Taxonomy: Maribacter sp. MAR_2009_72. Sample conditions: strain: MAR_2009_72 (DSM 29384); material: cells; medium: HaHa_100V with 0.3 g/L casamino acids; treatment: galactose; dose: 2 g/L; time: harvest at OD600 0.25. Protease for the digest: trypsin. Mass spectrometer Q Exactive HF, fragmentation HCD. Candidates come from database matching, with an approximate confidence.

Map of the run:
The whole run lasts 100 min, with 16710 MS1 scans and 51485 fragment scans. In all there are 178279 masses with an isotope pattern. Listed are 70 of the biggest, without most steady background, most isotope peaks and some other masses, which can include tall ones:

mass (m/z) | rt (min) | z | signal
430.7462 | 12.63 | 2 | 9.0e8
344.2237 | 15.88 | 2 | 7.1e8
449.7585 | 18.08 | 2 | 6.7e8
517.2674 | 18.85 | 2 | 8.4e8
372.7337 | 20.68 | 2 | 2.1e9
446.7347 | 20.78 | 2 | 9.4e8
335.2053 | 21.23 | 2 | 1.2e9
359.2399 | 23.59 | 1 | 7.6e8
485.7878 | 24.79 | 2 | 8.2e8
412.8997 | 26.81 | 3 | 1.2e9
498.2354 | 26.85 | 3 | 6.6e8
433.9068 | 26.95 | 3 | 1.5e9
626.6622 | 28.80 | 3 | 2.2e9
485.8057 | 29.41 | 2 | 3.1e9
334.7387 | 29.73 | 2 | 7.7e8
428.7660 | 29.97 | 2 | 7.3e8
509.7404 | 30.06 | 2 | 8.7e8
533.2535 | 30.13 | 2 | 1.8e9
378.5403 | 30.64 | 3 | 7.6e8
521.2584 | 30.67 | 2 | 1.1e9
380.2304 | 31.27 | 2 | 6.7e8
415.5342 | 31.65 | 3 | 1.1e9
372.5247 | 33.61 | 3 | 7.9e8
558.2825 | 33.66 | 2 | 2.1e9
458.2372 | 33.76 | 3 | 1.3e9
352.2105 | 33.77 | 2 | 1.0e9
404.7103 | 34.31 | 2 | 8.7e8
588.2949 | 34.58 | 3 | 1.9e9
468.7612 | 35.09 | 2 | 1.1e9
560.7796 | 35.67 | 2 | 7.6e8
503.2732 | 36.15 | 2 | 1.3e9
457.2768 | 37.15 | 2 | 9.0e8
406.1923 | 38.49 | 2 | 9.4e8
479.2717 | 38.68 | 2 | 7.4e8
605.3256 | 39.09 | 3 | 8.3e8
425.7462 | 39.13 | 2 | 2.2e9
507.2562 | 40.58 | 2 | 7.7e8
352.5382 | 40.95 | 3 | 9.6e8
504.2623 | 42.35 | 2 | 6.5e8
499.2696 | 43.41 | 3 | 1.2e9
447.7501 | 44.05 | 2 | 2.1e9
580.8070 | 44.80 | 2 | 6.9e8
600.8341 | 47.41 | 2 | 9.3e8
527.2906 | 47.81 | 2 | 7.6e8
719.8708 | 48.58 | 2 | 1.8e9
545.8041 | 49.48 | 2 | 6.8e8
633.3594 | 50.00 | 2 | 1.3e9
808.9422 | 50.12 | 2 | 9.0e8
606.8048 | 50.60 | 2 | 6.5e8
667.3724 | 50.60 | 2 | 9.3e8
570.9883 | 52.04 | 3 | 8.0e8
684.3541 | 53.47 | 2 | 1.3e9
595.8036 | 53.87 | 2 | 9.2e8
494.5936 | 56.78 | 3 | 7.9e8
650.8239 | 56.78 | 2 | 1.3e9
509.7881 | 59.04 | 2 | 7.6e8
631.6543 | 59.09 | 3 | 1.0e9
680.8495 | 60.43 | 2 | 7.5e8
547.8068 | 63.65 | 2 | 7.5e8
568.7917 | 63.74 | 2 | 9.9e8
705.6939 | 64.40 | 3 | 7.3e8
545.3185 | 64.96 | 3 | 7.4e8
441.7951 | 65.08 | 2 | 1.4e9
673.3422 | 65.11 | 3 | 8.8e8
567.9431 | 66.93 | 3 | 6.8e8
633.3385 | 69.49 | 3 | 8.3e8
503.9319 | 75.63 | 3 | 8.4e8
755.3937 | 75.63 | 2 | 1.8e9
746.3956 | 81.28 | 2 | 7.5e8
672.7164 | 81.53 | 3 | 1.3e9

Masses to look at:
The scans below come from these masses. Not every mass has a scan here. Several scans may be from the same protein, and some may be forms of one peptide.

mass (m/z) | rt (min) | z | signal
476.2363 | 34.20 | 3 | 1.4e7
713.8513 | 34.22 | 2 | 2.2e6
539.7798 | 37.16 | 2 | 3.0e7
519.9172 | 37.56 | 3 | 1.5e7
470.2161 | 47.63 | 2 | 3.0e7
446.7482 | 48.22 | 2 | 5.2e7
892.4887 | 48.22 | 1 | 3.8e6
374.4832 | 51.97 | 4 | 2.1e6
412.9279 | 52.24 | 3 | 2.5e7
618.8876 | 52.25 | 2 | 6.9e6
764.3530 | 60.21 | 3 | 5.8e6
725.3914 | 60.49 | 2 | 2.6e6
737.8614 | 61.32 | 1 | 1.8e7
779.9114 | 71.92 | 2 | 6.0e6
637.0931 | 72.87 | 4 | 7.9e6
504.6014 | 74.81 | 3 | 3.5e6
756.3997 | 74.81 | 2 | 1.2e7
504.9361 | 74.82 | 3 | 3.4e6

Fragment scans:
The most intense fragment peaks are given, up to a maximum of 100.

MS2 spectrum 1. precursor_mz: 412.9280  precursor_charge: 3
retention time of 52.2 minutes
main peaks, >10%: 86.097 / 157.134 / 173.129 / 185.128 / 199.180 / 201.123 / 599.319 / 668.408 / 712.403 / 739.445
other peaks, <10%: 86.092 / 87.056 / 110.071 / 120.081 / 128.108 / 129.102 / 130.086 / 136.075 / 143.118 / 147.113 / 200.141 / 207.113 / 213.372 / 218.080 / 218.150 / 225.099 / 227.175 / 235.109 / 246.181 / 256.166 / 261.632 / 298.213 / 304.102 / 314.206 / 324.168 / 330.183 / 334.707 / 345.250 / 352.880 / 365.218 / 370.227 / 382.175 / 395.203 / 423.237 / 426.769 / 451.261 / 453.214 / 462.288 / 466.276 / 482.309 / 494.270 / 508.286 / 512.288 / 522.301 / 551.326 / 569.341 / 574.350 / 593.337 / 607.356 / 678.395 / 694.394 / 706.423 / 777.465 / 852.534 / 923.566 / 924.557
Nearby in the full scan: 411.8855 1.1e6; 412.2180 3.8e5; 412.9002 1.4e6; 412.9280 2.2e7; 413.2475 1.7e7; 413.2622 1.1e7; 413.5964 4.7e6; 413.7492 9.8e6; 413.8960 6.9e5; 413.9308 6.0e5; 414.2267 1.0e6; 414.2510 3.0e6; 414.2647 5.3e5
Likeliest peptide: SLIALAVSHVVK
Reliability: confident
Protein: Alkylhydroperoxidase/carboxymuconolactone decarboxylase family protein (SAMN05192545_3362, A0ABY0UWZ4, Maribacter dokdonensis)
What each peak is:
86.097 → imm(L/I)
110.071 → imm(H)
129.102 → y1-H2O
130.086 → y1-NH3
147.113 → y1
157.134 → IA-CO internal
173.129 → y3++
185.128 → IA internal
201.123 → b2
225.099 → SH internal
246.181 → y2
256.166 → ALA internal
298.213 → LIA internal
314.206 → b3
324.168 → VSH internal
334.707 → y6++
345.250 → y3
370.227 → y7++
395.203 → AVSH internal
423.237 → VSHV internal
426.769 → y8++
462.288 → y9++
482.309 → y4
551.326 → y5-H2O
569.341 → y5
668.408 → y6
739.445 → y7
852.534 → y8
923.566 → y9
Likely co-fragmented peptide: IISFFAK/2 at m/z 413.25, with y2 218.150, b2 227.175, y3 365.218, y4 512.288, y5 599.319, y6 712.403

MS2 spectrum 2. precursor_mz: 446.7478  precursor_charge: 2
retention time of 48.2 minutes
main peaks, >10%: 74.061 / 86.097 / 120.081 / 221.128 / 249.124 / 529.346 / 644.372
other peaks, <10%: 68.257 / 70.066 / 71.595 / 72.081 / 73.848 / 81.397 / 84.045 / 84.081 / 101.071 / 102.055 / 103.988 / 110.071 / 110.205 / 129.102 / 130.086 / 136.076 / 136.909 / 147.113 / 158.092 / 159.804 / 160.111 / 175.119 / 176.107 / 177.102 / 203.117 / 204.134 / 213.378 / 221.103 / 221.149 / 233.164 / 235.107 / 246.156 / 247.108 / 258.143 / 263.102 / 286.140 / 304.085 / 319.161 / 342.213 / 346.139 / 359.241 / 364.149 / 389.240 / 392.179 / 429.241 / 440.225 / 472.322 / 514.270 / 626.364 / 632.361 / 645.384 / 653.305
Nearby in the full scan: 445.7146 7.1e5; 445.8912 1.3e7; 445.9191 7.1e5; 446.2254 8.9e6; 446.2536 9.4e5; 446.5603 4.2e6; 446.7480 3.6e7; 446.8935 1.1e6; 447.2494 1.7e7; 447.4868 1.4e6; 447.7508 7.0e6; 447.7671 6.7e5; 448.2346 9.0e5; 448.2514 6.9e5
Likeliest peptide: TFDGLLAR
Reliability: confident
Protein: Peptide deformylase (def, A0ABU7IXX3, Maribacter cobaltidurans)
What each peak is:
74.061 → a1
86.097 → imm(L/I)
120.081 → imm(F)
158.092 → y1-NH3
175.119 → y1
221.128 → a2
235.107 → FD-CO internal
246.156 → y2
249.124 → b2
263.102 → FD internal
286.140 → DGL internal
342.213 → y3-NH3
346.139 → b3-H2O
359.241 → y3
364.149 → b3
472.322 → y4
529.346 → y5
626.364 → y6-H2O
644.372 → y6

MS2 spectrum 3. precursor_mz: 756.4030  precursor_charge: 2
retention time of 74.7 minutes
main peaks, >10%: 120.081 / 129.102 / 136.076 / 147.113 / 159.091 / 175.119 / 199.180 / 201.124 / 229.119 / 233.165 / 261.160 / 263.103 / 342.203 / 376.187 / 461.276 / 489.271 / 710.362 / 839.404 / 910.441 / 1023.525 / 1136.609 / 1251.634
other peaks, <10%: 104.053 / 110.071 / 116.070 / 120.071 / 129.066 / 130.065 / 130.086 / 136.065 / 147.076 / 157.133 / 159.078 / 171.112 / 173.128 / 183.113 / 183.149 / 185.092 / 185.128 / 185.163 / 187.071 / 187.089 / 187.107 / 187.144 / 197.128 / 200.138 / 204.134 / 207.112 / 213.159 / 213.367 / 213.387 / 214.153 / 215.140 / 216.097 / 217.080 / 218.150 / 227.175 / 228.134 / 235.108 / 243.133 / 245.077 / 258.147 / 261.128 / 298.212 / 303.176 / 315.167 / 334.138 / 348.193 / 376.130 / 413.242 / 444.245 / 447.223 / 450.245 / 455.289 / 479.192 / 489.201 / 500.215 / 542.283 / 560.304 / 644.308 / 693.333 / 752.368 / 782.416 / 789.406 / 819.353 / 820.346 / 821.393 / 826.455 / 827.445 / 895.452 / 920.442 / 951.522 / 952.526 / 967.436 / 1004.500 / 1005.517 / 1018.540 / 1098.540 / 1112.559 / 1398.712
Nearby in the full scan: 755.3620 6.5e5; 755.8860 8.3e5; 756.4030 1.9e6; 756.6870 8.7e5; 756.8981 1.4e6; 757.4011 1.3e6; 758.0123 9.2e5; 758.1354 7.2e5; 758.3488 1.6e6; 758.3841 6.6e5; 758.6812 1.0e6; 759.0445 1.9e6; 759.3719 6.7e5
Likeliest peptide: IFDLIAEPYFQR
Reliability: probable
What each peak is:
120.081 → imm(F)
136.076 → imm(Y)
157.133 → IA-CO internal
175.119 → y1
185.128 → IA internal
199.180 → LI-CO internal
201.124 → DL-CO internal
227.175 → LI internal
229.119 → DL internal
233.165 → a2
235.108 → FD-CO internal
261.160 → b2
263.103 → FD internal
298.212 → LIA internal
303.176 → y2
342.203 → DLI internal
348.193 → a3
376.187 → b3
413.242 → DLIA internal
450.245 → y3
461.276 → a4
489.271 → b4
693.333 → y5-NH3
710.362 → y5
821.393 → y6-H2O
839.404 → y6
910.441 → y7
1005.517 → y8-H2O
1023.525 → y8
1136.609 → y9
1251.634 → y10
1398.712 → y11

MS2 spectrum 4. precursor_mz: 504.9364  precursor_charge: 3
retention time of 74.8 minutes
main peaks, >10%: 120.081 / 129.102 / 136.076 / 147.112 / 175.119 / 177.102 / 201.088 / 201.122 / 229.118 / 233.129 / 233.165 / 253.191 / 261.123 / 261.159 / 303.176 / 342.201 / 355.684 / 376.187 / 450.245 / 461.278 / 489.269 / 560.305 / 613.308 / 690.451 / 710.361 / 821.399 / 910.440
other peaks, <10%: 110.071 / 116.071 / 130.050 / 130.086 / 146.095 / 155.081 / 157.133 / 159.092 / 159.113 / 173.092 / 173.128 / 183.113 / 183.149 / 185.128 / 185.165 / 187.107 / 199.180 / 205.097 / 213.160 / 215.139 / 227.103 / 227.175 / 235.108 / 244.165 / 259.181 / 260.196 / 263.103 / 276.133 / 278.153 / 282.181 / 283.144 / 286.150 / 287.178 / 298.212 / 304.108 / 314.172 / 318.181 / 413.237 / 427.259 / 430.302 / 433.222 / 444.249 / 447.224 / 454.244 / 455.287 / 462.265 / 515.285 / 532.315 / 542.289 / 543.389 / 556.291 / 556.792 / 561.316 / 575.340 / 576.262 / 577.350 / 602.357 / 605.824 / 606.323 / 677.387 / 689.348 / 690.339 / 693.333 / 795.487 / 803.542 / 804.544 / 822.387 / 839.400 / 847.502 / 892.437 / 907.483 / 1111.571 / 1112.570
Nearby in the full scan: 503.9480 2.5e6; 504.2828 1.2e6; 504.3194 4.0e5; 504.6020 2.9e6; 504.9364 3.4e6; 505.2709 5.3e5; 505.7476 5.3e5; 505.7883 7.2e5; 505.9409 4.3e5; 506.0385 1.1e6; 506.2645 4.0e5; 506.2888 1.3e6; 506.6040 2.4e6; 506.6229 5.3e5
Likeliest peptide: IFDLIAEPYFQR isolated at M+1
Reliability: confident
What each peak is:
120.081 → imm(F)
136.076 → imm(Y)
157.133 → IA-CO internal
173.092 → AE-CO internal
175.119 → y1
185.128 → IA internal
199.180 → LI-CO internal
201.088 → AE internal
201.122 → DL-CO internal
227.103 → EP internal
227.175 → LI internal
229.118 → DL internal
233.129 → PY-CO internal
233.165 → a2
235.108 → FD-CO internal
261.123 → PY internal
261.159 → b2
263.103 → FD internal
276.133 → FQ internal
286.150 → y2-NH3
298.212 → LIA internal
303.176 → y2
314.172 → IAE internal
342.201 → DLI internal
355.684 → y5++
376.187 → b3
413.237 → DLIA internal
433.222 → y3-NH3
450.245 → y3
461.278 → a4
489.269 → b4
602.357 → b5
613.308 → y4
693.333 → y5-NH3
710.361 → y5
821.399 → y6-H2O
839.400 → y6
892.437 → y7-H2O
910.440 → y7

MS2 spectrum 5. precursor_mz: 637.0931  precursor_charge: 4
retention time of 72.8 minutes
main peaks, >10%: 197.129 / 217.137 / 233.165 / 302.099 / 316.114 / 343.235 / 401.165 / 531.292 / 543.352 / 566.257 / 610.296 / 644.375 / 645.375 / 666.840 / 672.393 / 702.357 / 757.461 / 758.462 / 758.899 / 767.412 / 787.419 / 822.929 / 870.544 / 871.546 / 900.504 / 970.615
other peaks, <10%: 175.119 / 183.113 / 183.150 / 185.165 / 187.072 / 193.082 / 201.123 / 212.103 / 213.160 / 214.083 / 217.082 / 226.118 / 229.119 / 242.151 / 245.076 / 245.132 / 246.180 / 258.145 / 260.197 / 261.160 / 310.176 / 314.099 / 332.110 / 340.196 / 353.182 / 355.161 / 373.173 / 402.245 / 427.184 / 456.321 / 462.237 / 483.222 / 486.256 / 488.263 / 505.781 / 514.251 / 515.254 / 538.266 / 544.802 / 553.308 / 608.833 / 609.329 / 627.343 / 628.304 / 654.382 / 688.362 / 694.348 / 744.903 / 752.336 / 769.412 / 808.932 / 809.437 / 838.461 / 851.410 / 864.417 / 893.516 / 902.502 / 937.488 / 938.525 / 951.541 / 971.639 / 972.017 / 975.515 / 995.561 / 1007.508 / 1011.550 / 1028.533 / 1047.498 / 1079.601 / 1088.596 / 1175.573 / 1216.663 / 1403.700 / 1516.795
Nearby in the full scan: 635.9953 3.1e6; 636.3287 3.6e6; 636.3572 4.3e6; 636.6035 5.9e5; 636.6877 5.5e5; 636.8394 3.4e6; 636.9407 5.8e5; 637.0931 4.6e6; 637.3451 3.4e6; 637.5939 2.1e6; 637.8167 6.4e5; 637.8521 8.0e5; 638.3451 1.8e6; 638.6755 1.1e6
Likeliest peptide: DAEIHWVRPDLALQIDESLPVK isolated at M+1
Reliability: confident
What each peak is:
183.113 → SL-H2O internal
187.072 → b2
197.129 → PV internal
201.123 → SL internal
217.082 → ES internal
229.119 → DL internal
242.151 → LQ internal
245.076 → DE internal
246.180 → y2
314.099 → DES-H2O internal
316.114 → b3
332.110 → DES internal
343.235 → y3
456.321 → y4
505.781 → y9-H2O++
538.266 → a5
543.352 → y5
566.257 → b5
610.296 → b10++
654.382 → y6-H2O
666.840 → b11++
672.393 → y6
702.357 → b12++
752.336 → b6
758.899 → b13++
769.412 → y7-H2O
787.419 → y7
822.929 → b14++
851.410 → b7
900.504 → y8
1007.508 → b8
1403.700 → b12
1516.795 → b13

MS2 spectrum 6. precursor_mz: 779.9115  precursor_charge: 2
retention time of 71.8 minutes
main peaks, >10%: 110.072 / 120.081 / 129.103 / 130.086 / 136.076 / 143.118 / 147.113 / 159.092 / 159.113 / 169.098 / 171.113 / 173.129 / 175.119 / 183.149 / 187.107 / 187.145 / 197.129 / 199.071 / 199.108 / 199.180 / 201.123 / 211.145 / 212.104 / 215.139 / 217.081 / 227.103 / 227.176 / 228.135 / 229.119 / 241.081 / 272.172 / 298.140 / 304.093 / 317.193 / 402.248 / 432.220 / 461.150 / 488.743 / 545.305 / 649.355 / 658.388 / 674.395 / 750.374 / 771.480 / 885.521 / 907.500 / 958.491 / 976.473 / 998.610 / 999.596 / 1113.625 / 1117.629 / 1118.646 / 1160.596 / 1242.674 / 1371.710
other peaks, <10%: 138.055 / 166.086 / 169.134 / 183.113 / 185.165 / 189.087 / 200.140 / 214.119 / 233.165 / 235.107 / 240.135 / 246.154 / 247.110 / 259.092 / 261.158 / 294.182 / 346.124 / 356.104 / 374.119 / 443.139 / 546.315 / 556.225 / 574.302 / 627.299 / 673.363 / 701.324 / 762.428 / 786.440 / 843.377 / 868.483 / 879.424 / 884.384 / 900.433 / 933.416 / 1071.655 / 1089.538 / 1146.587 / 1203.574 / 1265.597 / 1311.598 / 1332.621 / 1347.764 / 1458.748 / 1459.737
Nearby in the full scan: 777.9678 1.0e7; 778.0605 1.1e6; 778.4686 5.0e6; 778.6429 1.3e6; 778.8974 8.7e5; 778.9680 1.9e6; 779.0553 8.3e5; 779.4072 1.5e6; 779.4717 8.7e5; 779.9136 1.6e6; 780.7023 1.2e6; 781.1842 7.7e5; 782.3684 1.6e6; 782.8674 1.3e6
Likeliest peptide: VSEEDLNILLDAAR isolated at M+1
Reliability: confident
What each peak is:
159.113 → a2
169.098 → b2-H2O
175.119 → y1
187.107 → b2
246.154 → y2
298.140 → b3-H2O
317.193 → y3
346.124 → SEE internal
374.119 → EED internal
432.220 → y4
461.150 → SEED internal
545.305 → y5
658.388 → y6
771.480 → y7
868.483 → y8-NH3
885.521 → y8
900.433 → b8
998.610 → y9
1113.625 → y10
1242.674 → y11
1371.710 → y12
1458.748 → y13

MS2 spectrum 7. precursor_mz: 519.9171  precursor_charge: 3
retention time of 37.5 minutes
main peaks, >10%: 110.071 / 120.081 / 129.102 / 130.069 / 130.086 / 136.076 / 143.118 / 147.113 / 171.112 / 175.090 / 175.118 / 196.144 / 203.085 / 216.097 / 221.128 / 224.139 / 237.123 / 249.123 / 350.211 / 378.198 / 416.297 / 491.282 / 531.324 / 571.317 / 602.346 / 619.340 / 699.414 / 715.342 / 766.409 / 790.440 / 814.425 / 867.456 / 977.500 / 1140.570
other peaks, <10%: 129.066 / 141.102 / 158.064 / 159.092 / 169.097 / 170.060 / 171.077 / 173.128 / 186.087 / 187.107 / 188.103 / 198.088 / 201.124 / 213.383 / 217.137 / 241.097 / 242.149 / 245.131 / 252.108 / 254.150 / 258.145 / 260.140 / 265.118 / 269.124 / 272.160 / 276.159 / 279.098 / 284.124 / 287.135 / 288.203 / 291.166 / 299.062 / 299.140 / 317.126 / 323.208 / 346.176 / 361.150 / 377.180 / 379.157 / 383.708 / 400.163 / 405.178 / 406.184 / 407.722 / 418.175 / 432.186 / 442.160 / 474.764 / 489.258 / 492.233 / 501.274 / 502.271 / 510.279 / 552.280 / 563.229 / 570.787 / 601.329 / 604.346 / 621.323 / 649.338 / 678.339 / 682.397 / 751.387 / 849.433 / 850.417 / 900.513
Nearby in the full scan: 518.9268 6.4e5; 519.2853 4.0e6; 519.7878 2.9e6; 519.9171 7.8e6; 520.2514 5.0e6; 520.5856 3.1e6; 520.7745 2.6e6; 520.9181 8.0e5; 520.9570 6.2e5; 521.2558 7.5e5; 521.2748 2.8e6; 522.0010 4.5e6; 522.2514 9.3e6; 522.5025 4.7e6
Likeliest peptide: MANTYYDPADLRK
Reliability: confident
Protein: Alkylhydroperoxidase/carboxymuconolactone decarboxylase family protein (SAMN05192545_3362, A0ABY0UWZ4, Maribacter dokdonensis)
What each peak is:
129.102 → y1-H2O
130.086 → y1-NH3
136.076 → imm(Y)
147.113 → y1
175.090 → a2
203.085 → b2
269.124 → ANT-H2O internal
284.124 → DPA internal
287.135 → ANT internal
317.126 → b3
350.211 → y6++
400.163 → b4-H2O
407.722 → y7++
416.297 → y3
418.175 → b4
442.160 → YYD internal
489.258 → y8++
531.324 → y4
563.229 → b5-H2O
570.787 → y9++
678.339 → y11++
699.414 → y6
977.500 → y8
1140.570 → y9

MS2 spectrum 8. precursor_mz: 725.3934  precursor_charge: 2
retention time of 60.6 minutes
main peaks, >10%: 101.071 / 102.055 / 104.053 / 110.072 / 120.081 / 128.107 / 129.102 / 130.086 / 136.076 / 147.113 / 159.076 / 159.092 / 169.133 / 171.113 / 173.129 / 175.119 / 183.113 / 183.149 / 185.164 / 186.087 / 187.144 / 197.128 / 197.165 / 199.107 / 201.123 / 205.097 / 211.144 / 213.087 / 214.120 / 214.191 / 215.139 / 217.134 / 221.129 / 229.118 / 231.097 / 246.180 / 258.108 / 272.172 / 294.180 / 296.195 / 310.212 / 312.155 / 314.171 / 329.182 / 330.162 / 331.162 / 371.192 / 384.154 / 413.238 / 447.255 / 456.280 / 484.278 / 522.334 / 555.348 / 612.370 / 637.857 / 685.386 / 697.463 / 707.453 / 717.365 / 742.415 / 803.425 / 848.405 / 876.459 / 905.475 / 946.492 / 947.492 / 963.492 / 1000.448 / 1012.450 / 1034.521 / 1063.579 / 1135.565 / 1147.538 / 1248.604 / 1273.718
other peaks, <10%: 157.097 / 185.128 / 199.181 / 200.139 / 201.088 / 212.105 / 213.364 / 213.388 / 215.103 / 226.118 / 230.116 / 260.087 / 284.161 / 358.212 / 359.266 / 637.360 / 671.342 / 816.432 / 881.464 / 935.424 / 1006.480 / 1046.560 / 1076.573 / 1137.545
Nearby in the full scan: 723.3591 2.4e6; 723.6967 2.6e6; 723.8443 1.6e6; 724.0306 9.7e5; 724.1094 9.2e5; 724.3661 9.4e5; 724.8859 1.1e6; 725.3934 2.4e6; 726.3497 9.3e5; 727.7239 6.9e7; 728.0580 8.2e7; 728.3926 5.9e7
Likeliest peptide: VTLTEYGYYLVK isolated at M+1
Reliability: confident
Protein: Glycosyltransferase involved in cell wall bisynthesis (SAMN05192545_2141, A0ABY0UKI7, Maribacter dokdonensis)
What each peak is:
102.055 → imm(E)
129.102 → y1-H2O
130.086 → y1-NH3
136.076 → imm(Y)
147.113 → y1
173.129 → a2
183.113 → b2-H2O
201.123 → b2
246.180 → y2
296.195 → b3-H2O
359.266 → y3
384.154 → YGY internal
522.334 → y4
685.386 → y5
742.415 → y6
905.475 → y7
1034.521 → y8
1135.565 → y9

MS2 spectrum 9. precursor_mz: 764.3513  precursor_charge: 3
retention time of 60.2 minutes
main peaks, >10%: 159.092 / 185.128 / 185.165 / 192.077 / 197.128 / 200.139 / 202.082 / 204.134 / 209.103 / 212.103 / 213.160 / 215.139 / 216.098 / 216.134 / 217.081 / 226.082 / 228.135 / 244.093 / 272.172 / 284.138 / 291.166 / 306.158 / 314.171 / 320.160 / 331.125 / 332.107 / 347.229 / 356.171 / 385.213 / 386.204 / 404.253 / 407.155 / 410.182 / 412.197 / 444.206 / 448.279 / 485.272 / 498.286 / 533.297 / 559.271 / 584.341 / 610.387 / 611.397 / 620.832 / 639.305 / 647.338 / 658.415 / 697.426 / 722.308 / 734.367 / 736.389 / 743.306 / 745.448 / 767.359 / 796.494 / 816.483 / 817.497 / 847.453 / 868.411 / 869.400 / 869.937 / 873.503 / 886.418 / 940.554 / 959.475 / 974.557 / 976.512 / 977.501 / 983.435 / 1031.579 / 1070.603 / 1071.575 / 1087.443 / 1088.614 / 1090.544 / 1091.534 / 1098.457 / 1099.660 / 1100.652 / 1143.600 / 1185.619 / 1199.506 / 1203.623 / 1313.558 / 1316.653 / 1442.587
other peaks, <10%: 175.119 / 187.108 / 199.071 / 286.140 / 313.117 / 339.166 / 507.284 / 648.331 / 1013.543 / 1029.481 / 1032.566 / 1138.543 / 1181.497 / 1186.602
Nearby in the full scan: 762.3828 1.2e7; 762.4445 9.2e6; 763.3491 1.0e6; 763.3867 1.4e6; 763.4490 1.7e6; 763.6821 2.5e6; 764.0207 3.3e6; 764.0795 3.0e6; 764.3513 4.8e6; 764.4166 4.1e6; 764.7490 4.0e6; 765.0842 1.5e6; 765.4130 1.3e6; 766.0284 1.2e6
Likeliest peptide: SHFPWQSDDTNELSNEISKG
Reliability: probable
Protein: TLP18.3, Psb32 and MOLO-1 founding protein of phosphatase (SAMN05192545_0179, A0ABY0U1N8, Maribacter dokdonensis)
What each peak is:
159.092 → imm(W)
187.108 → y2-NH3
204.134 → y2
291.166 → y3
404.253 → y4
533.297 → y5
647.338 → y6
734.367 → y7
847.453 → y8
959.475 → y9-NH3
976.512 → y9
1090.544 → y10

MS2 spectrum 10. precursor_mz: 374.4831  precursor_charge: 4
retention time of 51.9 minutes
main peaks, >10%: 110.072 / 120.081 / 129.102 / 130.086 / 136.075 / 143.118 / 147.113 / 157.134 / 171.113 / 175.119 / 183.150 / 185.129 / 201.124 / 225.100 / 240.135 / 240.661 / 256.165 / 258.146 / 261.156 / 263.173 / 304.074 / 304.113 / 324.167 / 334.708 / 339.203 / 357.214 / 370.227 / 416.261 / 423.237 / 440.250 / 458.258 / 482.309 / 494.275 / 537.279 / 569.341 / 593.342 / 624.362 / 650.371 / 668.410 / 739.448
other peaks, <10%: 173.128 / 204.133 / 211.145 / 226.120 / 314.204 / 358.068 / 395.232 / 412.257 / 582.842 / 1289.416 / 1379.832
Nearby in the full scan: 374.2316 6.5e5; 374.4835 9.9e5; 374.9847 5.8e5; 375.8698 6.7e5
Likeliest peptide: EKSLIALAVSHVVK isolated at M+1
Reliability: confident
Protein: Alkylhydroperoxidase/carboxymuconolactone decarboxylase family protein (SAMN05192545_3362, A0ABY0UWZ4, Maribacter dokdonensis)
What each peak is:
110.072 → imm(H)
129.102 → y1-H2O
130.086 → y1-NH3
147.113 → y1
173.128 → y3++
240.135 → b2-H2O
256.165 → ALA internal
258.146 → b2
324.167 → VSH internal
334.708 → y6++
370.227 → y7++
423.237 → VSHV internal
440.250 → b4-H2O
458.258 → b4
482.309 → y4
569.341 → y5
668.410 → y6
739.448 → y7

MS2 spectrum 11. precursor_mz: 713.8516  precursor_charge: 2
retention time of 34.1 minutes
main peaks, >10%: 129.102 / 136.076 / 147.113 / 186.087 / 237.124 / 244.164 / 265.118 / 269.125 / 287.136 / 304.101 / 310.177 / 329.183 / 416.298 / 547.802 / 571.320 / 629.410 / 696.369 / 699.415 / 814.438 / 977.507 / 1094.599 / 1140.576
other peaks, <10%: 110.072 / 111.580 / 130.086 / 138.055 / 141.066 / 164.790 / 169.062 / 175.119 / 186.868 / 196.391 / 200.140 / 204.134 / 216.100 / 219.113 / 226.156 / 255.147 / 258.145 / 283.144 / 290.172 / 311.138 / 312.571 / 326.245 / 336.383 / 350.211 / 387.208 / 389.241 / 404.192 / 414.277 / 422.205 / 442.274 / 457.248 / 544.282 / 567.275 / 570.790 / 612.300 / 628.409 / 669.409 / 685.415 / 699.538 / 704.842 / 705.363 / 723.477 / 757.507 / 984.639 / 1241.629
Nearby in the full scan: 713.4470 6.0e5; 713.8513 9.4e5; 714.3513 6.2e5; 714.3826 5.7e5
Against scan 7, the neutral mass is about 131.04 Da lighter. The peaks in common include scan 7's y1, y3, y6, y6++, y8, y9 and y9++. Shifted by that mass: scan 7's b3 to 186.087 (b2 here), b4 to 287.136 (b3 here).
Likeliest peptide: ANTYYDPADLRK
Reliability: confident
Protein: Alkylhydroperoxidase/carboxymuconolactone decarboxylase family protein (SAMN05192545_3362, A0ABY0UWZ4, Maribacter dokdonensis)
What each peak is:
129.102 → y1-H2O
130.086 → y1-NH3
136.076 → imm(Y)
147.113 → y1
169.062 → b2-NH3
186.087 → b2
216.100 → NT internal
237.124 → TY-CO internal
265.118 → TY internal
269.125 → b3-H2O
287.136 → b3
350.211 → y6++
416.298 → y3
570.790 → y9++
612.300 → y10-H2O++
699.415 → y6
704.842 → precursor-H2O++
814.438 → y7
977.507 → y8
1140.576 → y9
1241.629 → y10

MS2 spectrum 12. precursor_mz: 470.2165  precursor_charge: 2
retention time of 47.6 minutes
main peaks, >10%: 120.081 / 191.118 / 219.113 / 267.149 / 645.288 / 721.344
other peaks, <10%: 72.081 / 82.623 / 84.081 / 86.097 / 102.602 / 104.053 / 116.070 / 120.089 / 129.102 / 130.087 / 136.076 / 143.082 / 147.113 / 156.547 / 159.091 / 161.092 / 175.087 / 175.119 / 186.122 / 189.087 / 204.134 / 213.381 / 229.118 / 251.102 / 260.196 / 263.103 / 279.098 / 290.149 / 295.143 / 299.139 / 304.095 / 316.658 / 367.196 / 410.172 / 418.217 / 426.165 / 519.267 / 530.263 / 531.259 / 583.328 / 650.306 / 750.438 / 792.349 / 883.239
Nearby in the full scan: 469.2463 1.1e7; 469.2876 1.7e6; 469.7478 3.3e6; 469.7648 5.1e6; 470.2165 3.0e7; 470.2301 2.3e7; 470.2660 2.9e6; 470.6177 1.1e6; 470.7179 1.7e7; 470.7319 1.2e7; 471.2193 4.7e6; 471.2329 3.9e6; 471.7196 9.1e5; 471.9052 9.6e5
Likeliest peptide: FFDYYGK
Reliability: confident
Protein: Alkylhydroperoxidase/carboxymuconolactone decarboxylase family protein (SAMN05192545_3362, A0ABY0UWZ4, Maribacter dokdonensis)
What each peak is:
84.081 → imm(K-NH3)
120.081 → imm(F)
129.102 → y1-H2O
130.087 → y1-NH3
136.076 → imm(Y)
147.113 → y1
186.122 → y2-H2O
204.134 → y2
251.102 → DY-CO internal
263.103 → FD internal
267.149 → a2
279.098 → DY internal
295.143 → b2
367.196 → y3
410.172 → b3
426.165 → FDY internal
530.263 → y4
645.288 → y5
792.349 → y6
Likely co-fragmented peptide: AFAMTGWR/2 at m/z 470.23, with y1 175.119, b2 219.113, b3 290.149, y3 418.217, y4 519.267, y5 650.306, y6 721.344

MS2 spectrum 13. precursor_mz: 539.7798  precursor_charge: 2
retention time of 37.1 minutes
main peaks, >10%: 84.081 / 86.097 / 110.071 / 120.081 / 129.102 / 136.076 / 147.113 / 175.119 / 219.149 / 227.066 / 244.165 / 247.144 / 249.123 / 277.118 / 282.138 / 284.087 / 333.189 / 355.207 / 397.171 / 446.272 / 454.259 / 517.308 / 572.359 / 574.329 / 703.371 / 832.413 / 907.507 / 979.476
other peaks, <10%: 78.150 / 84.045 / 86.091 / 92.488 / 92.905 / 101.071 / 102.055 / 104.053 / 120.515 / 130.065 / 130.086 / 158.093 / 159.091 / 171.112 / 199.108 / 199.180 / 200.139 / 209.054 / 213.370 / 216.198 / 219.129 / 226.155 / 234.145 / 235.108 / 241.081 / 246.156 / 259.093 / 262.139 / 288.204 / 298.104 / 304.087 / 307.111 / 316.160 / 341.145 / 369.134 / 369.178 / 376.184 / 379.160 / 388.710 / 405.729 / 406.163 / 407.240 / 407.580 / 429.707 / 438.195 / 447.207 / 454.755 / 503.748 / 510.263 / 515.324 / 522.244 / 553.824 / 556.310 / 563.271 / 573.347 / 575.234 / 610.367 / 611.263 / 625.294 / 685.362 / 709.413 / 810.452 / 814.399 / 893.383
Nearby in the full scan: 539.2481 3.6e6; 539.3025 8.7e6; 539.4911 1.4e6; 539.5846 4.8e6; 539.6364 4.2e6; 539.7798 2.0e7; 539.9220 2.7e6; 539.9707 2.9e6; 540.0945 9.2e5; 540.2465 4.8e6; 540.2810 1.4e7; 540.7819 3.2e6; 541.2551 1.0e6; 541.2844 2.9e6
Likeliest peptide: VFEEGALSAR
Reliability: confident
Protein: Alkylhydroperoxidase/carboxymuconolactone decarboxylase family protein (SAMN05192545_3362, A0ABY0UWZ4, Maribacter dokdonensis)
What each peak is:
84.045 → imm(E-H2O)
86.097 → imm(L/I)
102.055 → imm(E)
120.081 → imm(F)
158.093 → y1-NH3
175.119 → y1
219.149 → a2
241.081 → EE-H2O internal
246.156 → y2
247.144 → b2
249.123 → FE-CO internal
259.093 → EE internal
277.118 → FE internal
316.160 → y3-NH3
333.189 → y3
376.184 → b3
406.163 → FEE internal
446.272 → y4
517.308 → y5
574.329 → y6
685.362 → y7-H2O
703.371 → y7
814.399 → y8-H2O
832.413 → y8
979.476 → y9

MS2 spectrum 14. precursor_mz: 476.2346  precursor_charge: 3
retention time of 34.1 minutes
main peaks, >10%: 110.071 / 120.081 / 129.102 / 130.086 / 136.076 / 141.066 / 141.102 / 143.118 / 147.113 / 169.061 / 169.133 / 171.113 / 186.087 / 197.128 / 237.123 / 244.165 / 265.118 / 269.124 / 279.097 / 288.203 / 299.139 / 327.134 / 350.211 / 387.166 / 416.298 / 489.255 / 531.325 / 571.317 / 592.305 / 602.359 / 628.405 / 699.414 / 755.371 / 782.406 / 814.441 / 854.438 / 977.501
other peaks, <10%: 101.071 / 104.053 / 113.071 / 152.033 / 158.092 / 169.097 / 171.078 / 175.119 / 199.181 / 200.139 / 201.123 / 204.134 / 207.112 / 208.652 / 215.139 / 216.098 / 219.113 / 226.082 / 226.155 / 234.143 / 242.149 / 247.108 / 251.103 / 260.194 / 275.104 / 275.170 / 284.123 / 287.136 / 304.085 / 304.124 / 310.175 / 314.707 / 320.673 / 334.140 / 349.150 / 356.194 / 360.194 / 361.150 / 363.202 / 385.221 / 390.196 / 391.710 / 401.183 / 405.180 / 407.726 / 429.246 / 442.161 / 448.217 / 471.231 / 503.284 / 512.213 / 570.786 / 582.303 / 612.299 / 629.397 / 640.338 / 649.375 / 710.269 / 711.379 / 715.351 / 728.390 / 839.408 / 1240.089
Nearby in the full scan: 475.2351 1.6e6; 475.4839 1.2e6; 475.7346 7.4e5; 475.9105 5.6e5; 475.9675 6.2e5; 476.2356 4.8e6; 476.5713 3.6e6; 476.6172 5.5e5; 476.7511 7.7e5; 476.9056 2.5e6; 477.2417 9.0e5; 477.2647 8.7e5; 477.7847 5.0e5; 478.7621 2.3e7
Same neutral mass as scan 11, in a different charge state and at about the same time. The peaks in common include that scan's b3, y1, y3, y6, y6++, y7, y8 and y9++.
Likeliest peptide: ANTYYDPADLRK
Reliability: confident
Protein: Alkylhydroperoxidase/carboxymuconolactone decarboxylase family protein (SAMN05192545_3362, A0ABY0UWZ4, Maribacter dokdonensis)
What each peak is:
129.102 → y1-H2O
130.086 → y1-NH3
136.076 → imm(Y)
147.113 → y1
158.092 → a2
169.061 → b2-NH3
186.087 → b2
200.139 → y3-NH3++
208.652 → y3++
269.124 → b3-H2O
284.123 → DPA internal
287.136 → b3
350.211 → y6++
385.221 → DLR internal
407.726 → y7++
416.298 → y3
442.161 → YYD internal
489.255 → y8++
531.325 → y4
570.786 → y9++
602.359 → y5
699.414 → y6
814.441 → y7
977.501 → y8

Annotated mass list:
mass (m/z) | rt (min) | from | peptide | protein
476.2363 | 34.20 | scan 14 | ANTYYDPADLRK | Alkylhydroperoxidase/carboxymuconolactone decarboxylase family protein (A0ABY0UWZ4)
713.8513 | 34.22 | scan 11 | ANTYYDPADLRK | Alkylhydroperoxidase/carboxymuconolactone decarboxylase family protein (A0ABY0UWZ4)
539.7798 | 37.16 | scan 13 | VFEEGALSAR | Alkylhydroperoxidase/carboxymuconolactone decarboxylase family protein (A0ABY0UWZ4)
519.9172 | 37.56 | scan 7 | MANTYYDPADLRK | Alkylhydroperoxidase/carboxymuconolactone decarboxylase family protein (A0ABY0UWZ4)
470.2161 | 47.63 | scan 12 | FFDYYGK | Alkylhydroperoxidase/carboxymuconolactone decarboxylase family protein (A0ABY0UWZ4)
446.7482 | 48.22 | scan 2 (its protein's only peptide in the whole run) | TFDGLLAR | def (rests on one peptide)
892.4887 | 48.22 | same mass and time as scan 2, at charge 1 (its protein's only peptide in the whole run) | TFDGLLAR | def (rests on one peptide)
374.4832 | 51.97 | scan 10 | EKSLIALAVSHVVK isolated at M+1 | Alkylhydroperoxidase/carboxymuconolactone decarboxylase family protein (A0ABY0UWZ4)
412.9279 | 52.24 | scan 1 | SLIALAVSHVVK | Alkylhydroperoxidase/carboxymuconolactone decarboxylase family protein (A0ABY0UWZ4)
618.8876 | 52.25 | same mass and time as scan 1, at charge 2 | SLIALAVSHVVK | Alkylhydroperoxidase/carboxymuconolactone decarboxylase family protein (A0ABY0UWZ4)
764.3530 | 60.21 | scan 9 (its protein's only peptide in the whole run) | SHFPWQSDDTNELSNEISKG | TLP18.3, Psb32 and MOLO-1 founding protein of phosphatase (A0ABY0U1N8) (rests on one peptide)
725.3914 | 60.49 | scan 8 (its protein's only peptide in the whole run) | VTLTEYGYYLVK isolated at M+1 | Glycosyltransferase involved in cell wall bisynthesis (A0ABY0UKI7) (rests on one peptide)
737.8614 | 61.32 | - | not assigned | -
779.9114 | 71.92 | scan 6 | VSEEDLNILLDAAR isolated at M+1 | -
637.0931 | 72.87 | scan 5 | DAEIHWVRPDLALQIDESLPVK isolated at M+1 | -
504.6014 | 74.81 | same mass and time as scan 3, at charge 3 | IFDLIAEPYFQR | -
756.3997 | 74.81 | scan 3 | IFDLIAEPYFQR | -
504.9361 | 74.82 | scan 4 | IFDLIAEPYFQR isolated at M+1 | -

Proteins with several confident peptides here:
- Scans 1, 7, 10, 11, 12, 13 and 14: 6 peptides of Alkylhydroperoxidase/carboxymuconolactone decarboxylase family protein (SAMN05192545_3362, A0ABY0UWZ4, Maribacter dokdonensis). These scans cover residues 301-313 and 328-358 of its 411 residues.